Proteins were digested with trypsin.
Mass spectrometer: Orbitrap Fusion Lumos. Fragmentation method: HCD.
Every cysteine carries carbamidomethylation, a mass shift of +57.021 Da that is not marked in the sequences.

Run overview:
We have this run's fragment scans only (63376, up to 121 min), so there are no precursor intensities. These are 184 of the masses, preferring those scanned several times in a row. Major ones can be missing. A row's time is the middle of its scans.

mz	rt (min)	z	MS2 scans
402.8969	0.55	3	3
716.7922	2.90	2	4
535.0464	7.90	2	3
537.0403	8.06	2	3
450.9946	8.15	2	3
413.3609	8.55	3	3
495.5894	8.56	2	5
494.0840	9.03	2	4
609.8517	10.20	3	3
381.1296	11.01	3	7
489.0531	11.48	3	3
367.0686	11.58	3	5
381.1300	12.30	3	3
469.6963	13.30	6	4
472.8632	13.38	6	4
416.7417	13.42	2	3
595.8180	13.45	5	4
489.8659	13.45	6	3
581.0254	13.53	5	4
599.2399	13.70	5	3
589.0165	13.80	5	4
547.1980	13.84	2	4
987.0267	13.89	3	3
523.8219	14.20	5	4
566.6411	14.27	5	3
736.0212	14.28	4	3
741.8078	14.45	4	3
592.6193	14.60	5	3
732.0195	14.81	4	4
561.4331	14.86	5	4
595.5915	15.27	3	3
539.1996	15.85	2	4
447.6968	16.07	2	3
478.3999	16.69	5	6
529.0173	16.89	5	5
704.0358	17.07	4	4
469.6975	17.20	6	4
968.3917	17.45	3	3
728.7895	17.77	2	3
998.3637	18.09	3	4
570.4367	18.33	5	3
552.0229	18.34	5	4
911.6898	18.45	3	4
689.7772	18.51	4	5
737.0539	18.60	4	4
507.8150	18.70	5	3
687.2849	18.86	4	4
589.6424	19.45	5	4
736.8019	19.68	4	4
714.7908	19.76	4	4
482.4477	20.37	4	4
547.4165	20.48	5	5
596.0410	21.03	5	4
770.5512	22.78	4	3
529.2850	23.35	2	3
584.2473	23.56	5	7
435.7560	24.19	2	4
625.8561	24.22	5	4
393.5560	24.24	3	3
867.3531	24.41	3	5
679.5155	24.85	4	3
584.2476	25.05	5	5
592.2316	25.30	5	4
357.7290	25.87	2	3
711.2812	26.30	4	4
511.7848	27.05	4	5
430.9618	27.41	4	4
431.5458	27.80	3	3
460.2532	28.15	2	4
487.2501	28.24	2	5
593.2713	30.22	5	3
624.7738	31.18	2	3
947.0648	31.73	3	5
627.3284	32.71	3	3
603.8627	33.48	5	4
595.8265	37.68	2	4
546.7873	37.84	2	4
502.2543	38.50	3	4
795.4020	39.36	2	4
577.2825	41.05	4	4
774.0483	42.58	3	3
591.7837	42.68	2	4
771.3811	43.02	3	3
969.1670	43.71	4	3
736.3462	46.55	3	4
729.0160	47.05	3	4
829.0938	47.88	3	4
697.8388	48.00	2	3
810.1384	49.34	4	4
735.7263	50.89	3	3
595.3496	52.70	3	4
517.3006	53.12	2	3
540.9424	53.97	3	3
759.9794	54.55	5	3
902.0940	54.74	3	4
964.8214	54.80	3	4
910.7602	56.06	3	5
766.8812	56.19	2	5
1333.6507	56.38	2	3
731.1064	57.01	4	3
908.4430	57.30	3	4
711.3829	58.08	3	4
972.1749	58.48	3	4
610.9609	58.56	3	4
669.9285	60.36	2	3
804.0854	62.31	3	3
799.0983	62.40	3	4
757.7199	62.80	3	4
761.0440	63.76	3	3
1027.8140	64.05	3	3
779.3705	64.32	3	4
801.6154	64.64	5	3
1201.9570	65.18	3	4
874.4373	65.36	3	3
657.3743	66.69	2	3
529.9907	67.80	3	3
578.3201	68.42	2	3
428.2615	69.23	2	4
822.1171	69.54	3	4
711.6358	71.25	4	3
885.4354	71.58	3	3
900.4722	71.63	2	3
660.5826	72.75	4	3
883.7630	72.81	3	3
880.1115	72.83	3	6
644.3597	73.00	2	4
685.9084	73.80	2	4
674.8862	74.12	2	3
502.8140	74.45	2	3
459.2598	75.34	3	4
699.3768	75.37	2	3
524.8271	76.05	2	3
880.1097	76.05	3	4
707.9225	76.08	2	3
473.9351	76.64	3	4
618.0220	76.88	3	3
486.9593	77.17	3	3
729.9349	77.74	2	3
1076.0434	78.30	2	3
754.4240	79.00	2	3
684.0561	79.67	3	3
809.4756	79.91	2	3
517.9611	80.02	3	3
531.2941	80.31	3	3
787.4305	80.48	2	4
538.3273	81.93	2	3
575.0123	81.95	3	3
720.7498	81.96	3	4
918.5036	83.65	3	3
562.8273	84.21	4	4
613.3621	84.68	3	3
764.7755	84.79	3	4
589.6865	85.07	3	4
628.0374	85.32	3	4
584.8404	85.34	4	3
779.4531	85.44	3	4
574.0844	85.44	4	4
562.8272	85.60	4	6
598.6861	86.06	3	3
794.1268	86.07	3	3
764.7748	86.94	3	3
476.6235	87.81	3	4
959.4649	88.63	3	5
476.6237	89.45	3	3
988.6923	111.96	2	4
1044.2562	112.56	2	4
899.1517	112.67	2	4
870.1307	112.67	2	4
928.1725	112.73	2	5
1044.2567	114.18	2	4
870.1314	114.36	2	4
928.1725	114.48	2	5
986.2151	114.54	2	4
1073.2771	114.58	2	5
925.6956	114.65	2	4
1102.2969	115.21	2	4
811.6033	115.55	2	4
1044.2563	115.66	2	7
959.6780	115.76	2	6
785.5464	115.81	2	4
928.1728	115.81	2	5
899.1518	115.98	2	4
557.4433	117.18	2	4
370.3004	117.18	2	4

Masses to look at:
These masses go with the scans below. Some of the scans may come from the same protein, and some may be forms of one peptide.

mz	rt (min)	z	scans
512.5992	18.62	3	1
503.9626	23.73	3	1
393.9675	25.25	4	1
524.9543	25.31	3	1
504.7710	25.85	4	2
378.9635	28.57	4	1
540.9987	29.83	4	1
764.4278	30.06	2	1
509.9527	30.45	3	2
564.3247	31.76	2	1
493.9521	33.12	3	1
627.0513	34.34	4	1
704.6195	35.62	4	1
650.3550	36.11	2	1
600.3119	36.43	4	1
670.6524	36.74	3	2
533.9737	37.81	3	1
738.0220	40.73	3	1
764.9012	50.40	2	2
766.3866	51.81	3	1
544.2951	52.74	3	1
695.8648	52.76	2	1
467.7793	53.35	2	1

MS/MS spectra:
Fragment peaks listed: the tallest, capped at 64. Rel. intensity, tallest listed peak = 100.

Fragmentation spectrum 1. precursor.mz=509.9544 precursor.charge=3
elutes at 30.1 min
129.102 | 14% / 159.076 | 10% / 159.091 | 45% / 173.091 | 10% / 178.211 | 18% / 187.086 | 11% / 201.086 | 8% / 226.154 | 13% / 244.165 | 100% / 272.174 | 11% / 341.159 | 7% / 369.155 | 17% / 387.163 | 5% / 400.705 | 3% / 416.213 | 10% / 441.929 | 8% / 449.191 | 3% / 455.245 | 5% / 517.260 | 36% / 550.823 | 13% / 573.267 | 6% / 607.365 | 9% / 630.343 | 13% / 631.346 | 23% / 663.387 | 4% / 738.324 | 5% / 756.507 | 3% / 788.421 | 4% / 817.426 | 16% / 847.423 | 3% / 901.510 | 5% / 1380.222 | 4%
Call: GDAALAKGSDLLGIAR
Reliability: 60%
Close rivals: n/a
Peak labels: 550.823 is y11 2+ | 607.365 is y12 2+ | 901.510 is y9
Likely also present: EAWLTGDPK (2+, m/z 508.76): 201.086 is b2 | 244.165 is y2 | 387.163 is b3 | 416.213 is y4 | 517.260 is y5 | 630.343 is y6

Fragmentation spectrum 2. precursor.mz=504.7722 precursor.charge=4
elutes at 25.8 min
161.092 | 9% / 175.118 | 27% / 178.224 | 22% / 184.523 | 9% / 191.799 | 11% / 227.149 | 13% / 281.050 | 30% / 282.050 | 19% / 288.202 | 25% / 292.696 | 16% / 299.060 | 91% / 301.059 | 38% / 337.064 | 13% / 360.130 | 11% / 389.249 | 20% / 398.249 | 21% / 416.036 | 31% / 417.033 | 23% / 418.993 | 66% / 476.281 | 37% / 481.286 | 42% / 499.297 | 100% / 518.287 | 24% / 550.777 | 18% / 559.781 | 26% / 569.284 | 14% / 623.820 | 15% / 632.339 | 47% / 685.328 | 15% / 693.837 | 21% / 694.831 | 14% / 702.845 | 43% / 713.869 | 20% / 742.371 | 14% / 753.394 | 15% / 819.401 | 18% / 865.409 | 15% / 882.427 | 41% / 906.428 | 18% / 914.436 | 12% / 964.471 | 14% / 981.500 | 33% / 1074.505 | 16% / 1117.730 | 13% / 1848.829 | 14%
Call: ARGITINTAHVEYNSTIR
Reliability: 99%
Close rivals: n/a
Peak labels: 175.118 is y1 | 288.202 is y2 | 389.249 is y3 | 398.249 is b4 | 476.281 is y4 | 481.286 is b5-H2O | 499.297 is b5 | 518.287 is b10 2+ | 550.777 is y9-H2O 2+ | 559.781 is y9 2+ | 632.339 is b12 2+ | 693.837 is y12-H2O 2+ | 702.845 is y12 2+ | 713.869 is b13 2+ | 865.409 is y7-NH3 | 882.427 is y7 | 964.471 is y8-NH3 | 981.500 is y8

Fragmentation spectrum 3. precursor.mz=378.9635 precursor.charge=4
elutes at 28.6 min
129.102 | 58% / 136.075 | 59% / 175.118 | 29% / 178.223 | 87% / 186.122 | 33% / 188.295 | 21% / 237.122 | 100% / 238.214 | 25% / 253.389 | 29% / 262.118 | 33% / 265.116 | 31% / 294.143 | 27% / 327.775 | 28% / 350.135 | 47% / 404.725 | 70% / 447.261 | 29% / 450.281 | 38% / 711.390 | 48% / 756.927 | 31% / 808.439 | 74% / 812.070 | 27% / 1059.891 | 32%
Call: TYAAGKIPGGFFKR
Reliability: 90%
Close rivals: n/a
Peak labels: 136.075 is immonium Y | 175.118 is y1 | 186.122 is int. GK | 237.122 is a2 | 262.118 is int. GGF | 265.116 is b2 | 404.725 is y7 2+ | 450.281 is y3 | 711.390 is y6 | 808.439 is y7

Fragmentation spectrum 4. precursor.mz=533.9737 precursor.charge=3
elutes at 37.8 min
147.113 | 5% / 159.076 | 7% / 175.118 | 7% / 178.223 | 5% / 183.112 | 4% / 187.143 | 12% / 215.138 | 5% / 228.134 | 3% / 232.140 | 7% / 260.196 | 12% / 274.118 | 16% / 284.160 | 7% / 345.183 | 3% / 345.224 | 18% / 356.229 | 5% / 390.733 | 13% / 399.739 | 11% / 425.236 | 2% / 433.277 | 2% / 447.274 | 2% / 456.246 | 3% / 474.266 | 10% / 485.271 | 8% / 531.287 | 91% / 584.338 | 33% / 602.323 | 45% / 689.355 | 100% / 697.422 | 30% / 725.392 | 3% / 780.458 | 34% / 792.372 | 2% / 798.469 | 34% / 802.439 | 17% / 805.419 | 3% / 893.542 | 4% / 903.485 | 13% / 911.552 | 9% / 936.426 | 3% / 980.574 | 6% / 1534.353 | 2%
Call: LIVAVNDDASVSRLK
Reliability: 35%
Close rivals: n/a
Peak labels: 147.113 is y1 | 260.196 is y2 | 345.224 is y6 2+ | 602.323 is y11 2+

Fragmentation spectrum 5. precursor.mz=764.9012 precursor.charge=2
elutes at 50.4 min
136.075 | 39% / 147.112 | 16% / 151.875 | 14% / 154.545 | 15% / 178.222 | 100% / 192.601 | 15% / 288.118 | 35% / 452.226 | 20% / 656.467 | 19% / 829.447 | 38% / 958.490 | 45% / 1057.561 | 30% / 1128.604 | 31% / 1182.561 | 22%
Call: TDALAVEGLNAALDR
Reliability: 90%
Close rivals: n/a
Peak labels: 288.118 is b3 | 829.447 is y8 | 958.490 is y9 | 1057.561 is y10 | 1128.604 is y11

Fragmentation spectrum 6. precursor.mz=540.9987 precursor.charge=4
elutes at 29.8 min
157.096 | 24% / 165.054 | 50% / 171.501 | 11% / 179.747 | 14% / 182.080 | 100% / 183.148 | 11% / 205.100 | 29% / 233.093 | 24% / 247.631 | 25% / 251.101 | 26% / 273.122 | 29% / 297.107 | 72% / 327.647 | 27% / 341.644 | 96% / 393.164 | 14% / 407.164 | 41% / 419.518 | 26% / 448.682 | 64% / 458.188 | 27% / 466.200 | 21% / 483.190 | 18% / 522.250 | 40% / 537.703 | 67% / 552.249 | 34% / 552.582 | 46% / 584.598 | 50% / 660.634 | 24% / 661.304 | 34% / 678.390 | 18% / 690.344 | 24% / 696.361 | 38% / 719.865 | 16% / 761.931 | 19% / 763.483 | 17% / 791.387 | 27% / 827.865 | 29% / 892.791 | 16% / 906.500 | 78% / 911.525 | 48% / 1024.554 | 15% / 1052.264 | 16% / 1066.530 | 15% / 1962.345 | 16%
Call: GRGGGHCMTCPIVRDPIDY
Reliability: 90%
Close rivals: n/a
Peak labels: 182.080 is y1 | 205.100 is int. MT-CO | 233.093 is int. MT | 297.107 is y2 | 341.644 is b7 2+ | 407.164 is b8 2+ | 448.682 is b9-H2O 2+ | 522.250 is b6 | 537.703 is b10 2+ | 552.249 is b15 3+ | 552.582 is b15 3+ 13C | 584.598 is b16 3+ | 660.634 is b18 3+ | 678.390 is int. PIVRDP | 827.865 is b15 2+

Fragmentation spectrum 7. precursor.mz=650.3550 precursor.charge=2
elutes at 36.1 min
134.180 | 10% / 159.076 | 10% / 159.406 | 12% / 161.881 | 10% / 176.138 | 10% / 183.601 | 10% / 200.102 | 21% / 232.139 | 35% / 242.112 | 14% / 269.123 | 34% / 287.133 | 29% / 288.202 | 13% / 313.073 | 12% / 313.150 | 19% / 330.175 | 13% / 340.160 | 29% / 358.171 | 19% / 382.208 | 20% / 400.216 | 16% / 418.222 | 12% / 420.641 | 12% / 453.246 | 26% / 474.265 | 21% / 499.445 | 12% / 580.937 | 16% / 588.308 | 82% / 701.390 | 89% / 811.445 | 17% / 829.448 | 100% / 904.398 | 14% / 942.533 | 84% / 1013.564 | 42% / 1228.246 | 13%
Call: GAASALQLNEIGR
Reliability: 99%
Close rivals: n/a
Peak labels: 159.076 is int. AS | 200.102 is b3 | 232.139 is y2 | 269.123 is b4-H2O | 287.133 is b4 | 330.175 is a5 | 340.160 is b5-H2O | 358.171 is b5 | 400.216 is int. SALQ | 453.246 is b6-H2O | 474.265 is y4 | 588.308 is y5 | 701.390 is y6 | 811.445 is y7-H2O | 829.448 is y7 | 942.533 is y8 | 1013.564 is y9

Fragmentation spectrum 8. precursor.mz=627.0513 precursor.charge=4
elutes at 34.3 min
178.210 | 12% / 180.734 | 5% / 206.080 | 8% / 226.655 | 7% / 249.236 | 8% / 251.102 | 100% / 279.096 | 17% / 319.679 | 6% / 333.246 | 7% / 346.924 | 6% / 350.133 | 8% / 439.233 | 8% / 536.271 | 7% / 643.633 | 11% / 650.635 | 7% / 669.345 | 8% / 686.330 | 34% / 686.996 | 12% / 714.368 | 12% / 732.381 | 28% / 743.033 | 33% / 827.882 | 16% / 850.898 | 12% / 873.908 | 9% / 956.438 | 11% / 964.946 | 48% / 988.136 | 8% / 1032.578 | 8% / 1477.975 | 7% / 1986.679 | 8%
Call: DYAVKPMNCPCHVQVFNQGLK
Reliability: 90%
Close rivals: n/a
Peak labels: 251.102 is a2 | 279.096 is b2 | 350.133 is b3 | 643.633 is y16 3+ | 686.330 is y17 3+ | 743.033 is y19 3+ | 850.898 is y14 2+ | 956.438 is y16-NH3 2+ | 964.946 is y16 2+ | 1032.578 is y9

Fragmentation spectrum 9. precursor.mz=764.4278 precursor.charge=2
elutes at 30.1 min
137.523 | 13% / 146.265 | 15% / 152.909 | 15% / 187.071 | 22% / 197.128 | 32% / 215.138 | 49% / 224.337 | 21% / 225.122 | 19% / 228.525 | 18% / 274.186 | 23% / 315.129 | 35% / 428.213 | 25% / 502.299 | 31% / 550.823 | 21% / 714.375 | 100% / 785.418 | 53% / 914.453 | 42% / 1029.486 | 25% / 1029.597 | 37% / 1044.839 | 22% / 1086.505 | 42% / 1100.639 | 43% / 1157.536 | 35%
Call: GDAALAKGSDLLGIAR
Reliability: 60%
Close rivals: n/a
Peak labels: 315.129 is b4 | 428.213 is b5 | 550.823 is y11 2+ | 1029.597 is y10 | 1100.639 is y11
Likely also present: EIEAGDEAPDVEVR (2+, m/z 764.86): 274.186 is y2 | 502.299 is y4 | 714.375 is y6 | 785.418 is y7 | 914.453 is y8 | 1029.486 is y9 | 1086.505 is y10 | 1157.536 is y11

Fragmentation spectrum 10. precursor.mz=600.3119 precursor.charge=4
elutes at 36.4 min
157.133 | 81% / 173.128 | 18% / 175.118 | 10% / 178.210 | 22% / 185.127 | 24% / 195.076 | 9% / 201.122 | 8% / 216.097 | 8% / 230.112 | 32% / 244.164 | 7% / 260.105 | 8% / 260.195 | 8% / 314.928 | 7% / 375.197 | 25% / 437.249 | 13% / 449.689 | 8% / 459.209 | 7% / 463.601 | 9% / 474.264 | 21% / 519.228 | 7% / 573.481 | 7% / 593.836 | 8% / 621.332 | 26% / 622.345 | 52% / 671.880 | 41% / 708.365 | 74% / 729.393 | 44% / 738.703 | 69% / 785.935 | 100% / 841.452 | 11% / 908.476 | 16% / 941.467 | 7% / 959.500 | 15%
Call: AIESDGFKSLKEGQTVSFVAER
Reliability: 90%
Close rivals: n/a
Peak labels: 157.133 is a2 | 173.128 is int. SL-CO | 175.118 is y1 | 185.127 is b2 | 201.122 is int. SL | 230.112 is int. QT | 375.197 is y3 | 474.264 is y4 | 621.332 is y5 | 708.365 is y6 | 738.703 is y20 3+ | 908.476 is y8

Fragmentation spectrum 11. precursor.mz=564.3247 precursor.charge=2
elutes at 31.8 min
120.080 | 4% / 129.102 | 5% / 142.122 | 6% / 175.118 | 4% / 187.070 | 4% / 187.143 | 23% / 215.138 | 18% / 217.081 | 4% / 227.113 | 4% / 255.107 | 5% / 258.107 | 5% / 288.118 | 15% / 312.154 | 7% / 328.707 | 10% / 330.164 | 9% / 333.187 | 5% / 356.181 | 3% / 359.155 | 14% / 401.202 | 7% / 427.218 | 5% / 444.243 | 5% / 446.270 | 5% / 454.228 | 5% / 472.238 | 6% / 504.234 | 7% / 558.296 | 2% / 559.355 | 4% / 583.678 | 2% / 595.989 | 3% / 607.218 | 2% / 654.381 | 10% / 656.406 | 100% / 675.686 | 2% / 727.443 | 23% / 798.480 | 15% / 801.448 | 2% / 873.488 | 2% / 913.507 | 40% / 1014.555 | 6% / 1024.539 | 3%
Call: LTDAAPLIASR
Reliability: 99%
Close rivals: n/a
Peak labels: 175.118 is y1 | 187.070 is int. DA | 187.143 is a2 | 215.138 is b2 | 217.081 is int. TD | 258.107 is int. DAA | 288.118 is int. TDA | 312.154 is b3-H2O | 328.707 is y6 2+ | 330.164 is b3 | 333.187 is y3 | 359.155 is int. TDAA | 401.202 is b4 | 444.243 is a5 | 446.270 is y4 | 454.228 is b5-H2O | 472.238 is b5 | 559.355 is y5 | 656.406 is y6 | 727.443 is y7 | 798.480 is y8 | 913.507 is y9 | 1014.555 is y10

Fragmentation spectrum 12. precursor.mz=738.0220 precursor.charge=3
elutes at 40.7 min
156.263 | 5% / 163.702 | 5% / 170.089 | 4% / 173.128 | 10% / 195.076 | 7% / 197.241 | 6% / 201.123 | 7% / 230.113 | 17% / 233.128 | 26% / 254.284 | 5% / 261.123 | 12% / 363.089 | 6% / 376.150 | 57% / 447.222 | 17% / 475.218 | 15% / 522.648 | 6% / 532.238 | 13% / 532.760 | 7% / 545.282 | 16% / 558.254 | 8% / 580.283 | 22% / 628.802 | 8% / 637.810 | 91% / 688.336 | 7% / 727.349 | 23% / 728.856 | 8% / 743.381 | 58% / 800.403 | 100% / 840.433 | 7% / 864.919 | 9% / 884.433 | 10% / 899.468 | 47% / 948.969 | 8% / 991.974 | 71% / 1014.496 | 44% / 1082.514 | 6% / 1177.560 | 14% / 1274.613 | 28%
Call: TQSQYRPGPDANGLFGSFGGR
Reliability: 90%
Close rivals: n/a
Peak labels: 230.113 is b2 | 532.760 is y11-H2O 2+ | 580.283 is y6 | 727.349 is y7 | 840.433 is y8 | 884.433 is y17 2+ | 991.974 is y19 2+
Likely also present: VTPYDVGPTPSWR (2+, m/z 737.87): 201.123 is b2 | 545.282 is y4 | 743.381 is y6 | 800.403 is y7 | 899.468 is y8 | 1014.496 is y9 | 1177.560 is y10 | 1274.613 is y11

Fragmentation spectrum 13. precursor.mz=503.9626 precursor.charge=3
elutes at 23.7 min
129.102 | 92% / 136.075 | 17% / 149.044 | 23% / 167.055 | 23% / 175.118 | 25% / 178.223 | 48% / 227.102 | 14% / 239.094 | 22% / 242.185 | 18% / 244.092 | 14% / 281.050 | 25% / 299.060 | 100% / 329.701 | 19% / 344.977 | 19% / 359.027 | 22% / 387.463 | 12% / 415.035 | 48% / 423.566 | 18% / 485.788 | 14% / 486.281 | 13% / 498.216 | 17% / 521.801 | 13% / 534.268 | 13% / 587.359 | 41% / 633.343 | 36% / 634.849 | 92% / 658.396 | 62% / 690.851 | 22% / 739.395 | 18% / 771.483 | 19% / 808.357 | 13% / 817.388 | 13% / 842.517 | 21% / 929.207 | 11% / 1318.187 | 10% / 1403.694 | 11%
Call: KLPEAEALAAVNKR
Reliability: 99%
Close rivals: n/a
Peak labels: 175.118 is y1 | 242.185 is b2 | 329.701 is y6 2+ | 423.566 is y12 3+ | 486.281 is y9 2+ | 498.216 is int. PEAEA | 521.801 is y10 2+ | 587.359 is y5 | 634.849 is y12 2+ | 658.396 is y6 | 739.395 is b7 | 771.483 is y7 | 842.517 is y8

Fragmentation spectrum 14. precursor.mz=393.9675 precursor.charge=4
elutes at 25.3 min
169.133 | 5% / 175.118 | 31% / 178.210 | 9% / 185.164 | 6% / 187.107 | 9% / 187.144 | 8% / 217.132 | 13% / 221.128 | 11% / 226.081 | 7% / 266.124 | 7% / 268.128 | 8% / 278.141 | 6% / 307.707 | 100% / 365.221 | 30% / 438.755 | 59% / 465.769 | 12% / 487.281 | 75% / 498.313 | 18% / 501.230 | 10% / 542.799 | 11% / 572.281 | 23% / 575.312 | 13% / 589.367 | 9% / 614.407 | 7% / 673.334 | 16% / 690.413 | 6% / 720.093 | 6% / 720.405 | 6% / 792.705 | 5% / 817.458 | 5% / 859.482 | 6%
Call: VKENEPFDVALRR
Reliability: 99%
Close rivals: n/a
Peak labels: 175.118 is y1 | 307.707 is y5 2+ | 365.221 is y6 2+ | 438.755 is y7 2+ | 487.281 is y8 2+ | 498.313 is y4-NH3 | 501.230 is int. KENE | 542.799 is y9-H2O 2+ | 614.407 is y5 | 859.482 is y7-NH3

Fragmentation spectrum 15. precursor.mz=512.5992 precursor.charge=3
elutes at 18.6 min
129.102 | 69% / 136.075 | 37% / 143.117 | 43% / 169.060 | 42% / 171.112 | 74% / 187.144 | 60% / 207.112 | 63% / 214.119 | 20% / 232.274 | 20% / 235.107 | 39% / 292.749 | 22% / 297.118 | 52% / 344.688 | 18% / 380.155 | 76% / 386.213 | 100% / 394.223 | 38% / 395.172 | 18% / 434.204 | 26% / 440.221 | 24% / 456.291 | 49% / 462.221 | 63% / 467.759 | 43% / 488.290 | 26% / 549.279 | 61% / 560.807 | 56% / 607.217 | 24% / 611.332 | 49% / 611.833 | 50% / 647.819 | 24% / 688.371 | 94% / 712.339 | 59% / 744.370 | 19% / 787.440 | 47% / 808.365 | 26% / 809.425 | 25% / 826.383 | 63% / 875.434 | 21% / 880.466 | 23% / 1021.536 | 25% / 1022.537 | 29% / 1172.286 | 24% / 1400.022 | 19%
Call: EGQTVSFVAERGQK
Reliability: 99%
Close rivals: n/a
Peak labels: 129.102 is y1-H2O | 169.060 is b2-H2O | 297.118 is b3-H2O | 344.688 is y6 2+ | 394.223 is y7 2+ | 467.759 is y8 2+ | 488.290 is y4 | 560.807 is y10 2+ | 611.332 is y11 2+ | 611.833 is y11 2+ 13C | 688.371 is y6 | 787.440 is y7 | 1021.536 is y9 | 1022.537 is y9 13C
Likely also present: TPNYYPGGR (2+, m/z 512.75): 386.213 is y4 | 549.279 is y5 | 712.339 is y6 | 826.383 is y7

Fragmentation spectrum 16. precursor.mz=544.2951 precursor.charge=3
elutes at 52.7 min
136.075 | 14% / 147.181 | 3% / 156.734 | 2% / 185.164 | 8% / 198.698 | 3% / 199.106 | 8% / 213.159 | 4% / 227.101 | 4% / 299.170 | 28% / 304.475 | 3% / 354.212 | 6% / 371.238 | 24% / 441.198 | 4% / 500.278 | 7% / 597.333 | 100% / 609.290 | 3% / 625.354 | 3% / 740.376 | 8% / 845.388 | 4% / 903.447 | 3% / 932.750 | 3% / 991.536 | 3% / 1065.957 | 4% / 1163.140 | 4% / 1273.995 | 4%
Call: LVETLDSYIPEPVR
Reliability: 90%
Close rivals: n/a
Peak labels: 136.075 is immonium Y | 185.164 is a2 | 199.106 is int. PE-CO | 213.159 is b2 | 227.101 is int. PE | 299.170 is y5 2+ | 354.212 is y3-NH3 | 371.238 is y3 | 500.278 is y4 | 597.333 is y5 | 740.376 is b7-H2O | 903.447 is b8-H2O

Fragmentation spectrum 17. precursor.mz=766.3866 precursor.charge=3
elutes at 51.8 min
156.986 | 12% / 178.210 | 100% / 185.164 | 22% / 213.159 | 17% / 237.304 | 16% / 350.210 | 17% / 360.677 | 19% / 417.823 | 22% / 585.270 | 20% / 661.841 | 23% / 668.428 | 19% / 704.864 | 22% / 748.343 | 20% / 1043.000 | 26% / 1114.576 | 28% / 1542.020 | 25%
Call: IVVEAFDDPKVEGVTCYLSR
Reliability: 60%
Close rivals: n/a
Peak labels: 185.164 is a2 | 213.159 is b2 | 704.864 is y12 2+ | 1043.000 is y18 2+ | 1114.576 is b10

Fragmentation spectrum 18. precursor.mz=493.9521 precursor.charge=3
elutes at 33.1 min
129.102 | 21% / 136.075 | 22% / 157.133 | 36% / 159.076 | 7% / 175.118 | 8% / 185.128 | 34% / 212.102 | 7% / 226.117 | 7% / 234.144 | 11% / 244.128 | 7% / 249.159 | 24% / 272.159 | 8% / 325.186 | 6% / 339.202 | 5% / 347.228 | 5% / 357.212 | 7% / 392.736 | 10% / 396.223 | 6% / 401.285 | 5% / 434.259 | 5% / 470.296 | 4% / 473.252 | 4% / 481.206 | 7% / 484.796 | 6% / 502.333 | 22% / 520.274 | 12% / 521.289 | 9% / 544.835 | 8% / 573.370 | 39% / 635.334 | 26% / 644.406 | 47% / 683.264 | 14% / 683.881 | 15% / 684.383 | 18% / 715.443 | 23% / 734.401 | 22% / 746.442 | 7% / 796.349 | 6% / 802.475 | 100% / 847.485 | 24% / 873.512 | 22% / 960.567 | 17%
Call: IYDKLLVNSSLSK
Reliability: 99%
Close rivals: n/a
Peak labels: 129.102 is y1-H2O | 136.075 is immonium Y | 234.144 is y2 | 249.159 is a2 | 347.228 is y3 | 357.212 is int. DKL | 434.259 is y4 | 470.296 is int. DKLL | 520.274 is b4 | 521.289 is y5 | 544.835 is y10 2+ | 635.334 is y6 | 683.881 is y12 2+ | 684.383 is y12 2+ 13C | 734.401 is y7 | 746.442 is b6 | 847.485 is y8 | 960.567 is y9
Likely also present: LASAAATLLR (2+, m/z 493.80): 175.118 is y1 | 185.128 is b2 | 272.159 is b3 | 401.285 is y3 | 502.333 is y4 | 573.370 is y5 | 644.406 is y6 | 715.443 is y7 | 802.475 is y8 | 873.512 is y9

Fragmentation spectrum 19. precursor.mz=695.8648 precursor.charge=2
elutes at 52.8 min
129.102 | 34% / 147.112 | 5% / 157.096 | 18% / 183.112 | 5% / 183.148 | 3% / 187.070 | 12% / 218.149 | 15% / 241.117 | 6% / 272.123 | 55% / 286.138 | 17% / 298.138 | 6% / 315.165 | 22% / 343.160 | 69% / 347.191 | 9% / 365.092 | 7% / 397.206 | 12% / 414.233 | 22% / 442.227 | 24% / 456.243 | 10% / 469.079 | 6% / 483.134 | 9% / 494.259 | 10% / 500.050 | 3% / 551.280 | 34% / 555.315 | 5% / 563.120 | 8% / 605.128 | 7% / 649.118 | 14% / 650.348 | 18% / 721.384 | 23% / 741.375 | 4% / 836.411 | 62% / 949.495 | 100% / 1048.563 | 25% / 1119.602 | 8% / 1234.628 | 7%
Call: GVDAVIDAVGFEAK
Reliability: 99%
Close rivals: n/a
Peak labels: 129.102 is a2 | 147.112 is y1 | 157.096 is b2 | 187.070 is int. DA | 218.149 is y2 | 272.123 is b3 | 286.138 is int. VDA | 315.165 is a4 | 343.160 is b4 | 347.191 is y3 | 414.233 is a5 | 442.227 is b5 | 494.259 is y4 | 551.280 is y5 | 555.315 is b6 | 650.348 is y6 | 721.384 is y7 | 741.375 is b8 | 836.411 is y8 | 949.495 is y9 | 1048.563 is y10 | 1119.602 is y11 | 1234.628 is y12

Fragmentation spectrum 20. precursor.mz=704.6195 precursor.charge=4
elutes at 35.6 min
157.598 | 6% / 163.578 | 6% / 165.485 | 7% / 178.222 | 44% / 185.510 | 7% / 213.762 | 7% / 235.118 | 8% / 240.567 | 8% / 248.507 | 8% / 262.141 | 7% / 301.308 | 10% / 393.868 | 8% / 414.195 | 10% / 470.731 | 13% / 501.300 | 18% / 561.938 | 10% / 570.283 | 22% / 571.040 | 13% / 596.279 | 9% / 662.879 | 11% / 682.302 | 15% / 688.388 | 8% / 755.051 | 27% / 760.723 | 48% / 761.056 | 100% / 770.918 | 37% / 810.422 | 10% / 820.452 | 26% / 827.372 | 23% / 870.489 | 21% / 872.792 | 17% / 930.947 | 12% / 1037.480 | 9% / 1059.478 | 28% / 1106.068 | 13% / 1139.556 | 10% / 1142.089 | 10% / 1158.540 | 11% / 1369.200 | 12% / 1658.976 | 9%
Call: EAGLPHTDAGQVVTDNEKQTLLTHLK
Reliability: 60%
Close rivals: n/a
Peak labels: 662.879 is y11 2+ | 770.918 is y13 2+ | 820.452 is y14 2+ | 1037.480 is b20-H2O 2+ | 1059.478 is b11-H2O | 1106.068 is y20 2+ | 1158.540 is b12-H2O

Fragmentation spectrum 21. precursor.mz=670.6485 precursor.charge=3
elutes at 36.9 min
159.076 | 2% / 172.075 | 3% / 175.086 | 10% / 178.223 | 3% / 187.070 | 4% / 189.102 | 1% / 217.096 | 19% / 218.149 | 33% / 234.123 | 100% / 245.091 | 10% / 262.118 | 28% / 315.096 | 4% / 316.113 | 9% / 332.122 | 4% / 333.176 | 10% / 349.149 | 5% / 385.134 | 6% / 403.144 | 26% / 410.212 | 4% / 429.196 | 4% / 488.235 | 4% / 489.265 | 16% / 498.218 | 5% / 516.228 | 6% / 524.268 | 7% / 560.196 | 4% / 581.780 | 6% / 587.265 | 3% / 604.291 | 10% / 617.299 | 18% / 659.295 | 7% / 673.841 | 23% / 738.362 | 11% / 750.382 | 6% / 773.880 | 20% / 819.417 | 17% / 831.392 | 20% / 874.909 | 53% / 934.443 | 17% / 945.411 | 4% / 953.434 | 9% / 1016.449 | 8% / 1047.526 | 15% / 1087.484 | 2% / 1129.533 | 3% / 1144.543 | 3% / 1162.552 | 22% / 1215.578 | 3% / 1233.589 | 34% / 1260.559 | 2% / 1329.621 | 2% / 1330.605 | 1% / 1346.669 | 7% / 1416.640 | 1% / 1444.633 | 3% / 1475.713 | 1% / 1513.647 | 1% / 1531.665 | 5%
Call: no reliable match

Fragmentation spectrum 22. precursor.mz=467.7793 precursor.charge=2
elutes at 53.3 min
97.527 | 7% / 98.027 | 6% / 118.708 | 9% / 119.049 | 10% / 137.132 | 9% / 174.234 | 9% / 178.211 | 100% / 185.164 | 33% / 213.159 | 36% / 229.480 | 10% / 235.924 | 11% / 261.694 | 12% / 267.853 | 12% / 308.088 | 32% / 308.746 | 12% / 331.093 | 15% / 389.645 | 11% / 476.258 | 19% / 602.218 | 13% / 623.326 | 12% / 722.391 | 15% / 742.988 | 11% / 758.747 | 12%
Call: VLVFPFGR
Reliability: 90%
Close rivals: n/a
Peak labels: 185.164 is a2 | 213.159 is b2 | 476.258 is y4 | 623.326 is y5 | 722.391 is y6

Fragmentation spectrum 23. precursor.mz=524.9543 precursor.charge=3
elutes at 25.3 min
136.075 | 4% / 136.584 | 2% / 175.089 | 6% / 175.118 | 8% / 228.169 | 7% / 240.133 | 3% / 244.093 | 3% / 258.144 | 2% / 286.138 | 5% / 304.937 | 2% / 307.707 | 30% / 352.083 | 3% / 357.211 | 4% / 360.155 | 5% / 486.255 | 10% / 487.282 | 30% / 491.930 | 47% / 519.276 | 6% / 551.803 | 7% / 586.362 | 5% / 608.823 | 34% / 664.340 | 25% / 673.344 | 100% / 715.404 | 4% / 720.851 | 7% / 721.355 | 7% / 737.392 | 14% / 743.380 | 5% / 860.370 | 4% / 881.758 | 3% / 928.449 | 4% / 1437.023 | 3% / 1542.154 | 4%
Same neutral mass as scan 14, at another charge and at about the same time. The peaks in common include that scan's y1, y5 2+ and y8 2+.
Call: VKENEPFDVALRR
Reliability: 99%
Close rivals: n/a
Peak labels: 175.118 is y1 | 228.169 is b2 | 240.133 is int. KE-H2O | 244.093 is int. EN | 258.144 is int. KE | 286.138 is int. DVA | 307.707 is y5 2+ | 357.211 is b3 | 360.155 is int. PFD | 487.282 is y8 2+ | 491.930 is y12 3+ | 519.276 is precursor-NH3 3+ | 551.803 is y9 2+ | 608.823 is y10 2+ | 664.340 is y11-H2O 2+ | 673.344 is y11 2+ | 737.392 is y12 2+

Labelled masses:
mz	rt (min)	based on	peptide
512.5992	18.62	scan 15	EGQTVSFVAERGQK
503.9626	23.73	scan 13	KLPEAEALAAVNKR
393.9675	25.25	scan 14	VKENEPFDVALRR
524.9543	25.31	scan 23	VKENEPFDVALRR
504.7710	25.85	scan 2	ARGITINTAHVEYNSTIR
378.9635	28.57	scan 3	TYAAGKIPGGFFKR
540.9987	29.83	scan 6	GRGGGHCMTCPIVRDPIDY
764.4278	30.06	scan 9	GDAALAKGSDLLGIAR (uncertain)
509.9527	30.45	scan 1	GDAALAKGSDLLGIAR (uncertain)
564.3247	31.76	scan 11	LTDAAPLIASR
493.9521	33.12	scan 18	IYDKLLVNSSLSK
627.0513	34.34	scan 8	DYAVKPMNCPCHVQVFNQGLK
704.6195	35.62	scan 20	EAGLPHTDAGQVVTDNEKQTLLTHLK (uncertain)
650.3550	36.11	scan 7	GAASALQLNEIGR
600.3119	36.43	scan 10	AIESDGFKSLKEGQTVSFVAER
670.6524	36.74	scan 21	unlabelled
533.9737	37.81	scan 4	LIVAVNDDASVSRLK (only a guess)
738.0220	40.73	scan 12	TQSQYRPGPDANGLFGSFGGR
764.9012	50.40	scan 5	TDALAVEGLNAALDR
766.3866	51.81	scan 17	IVVEAFDDPKVEGVTCYLSR (uncertain)
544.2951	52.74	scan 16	LVETLDSYIPEPVR
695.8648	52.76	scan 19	GVDAVIDAVGFEAK
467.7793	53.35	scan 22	VLVFPFGR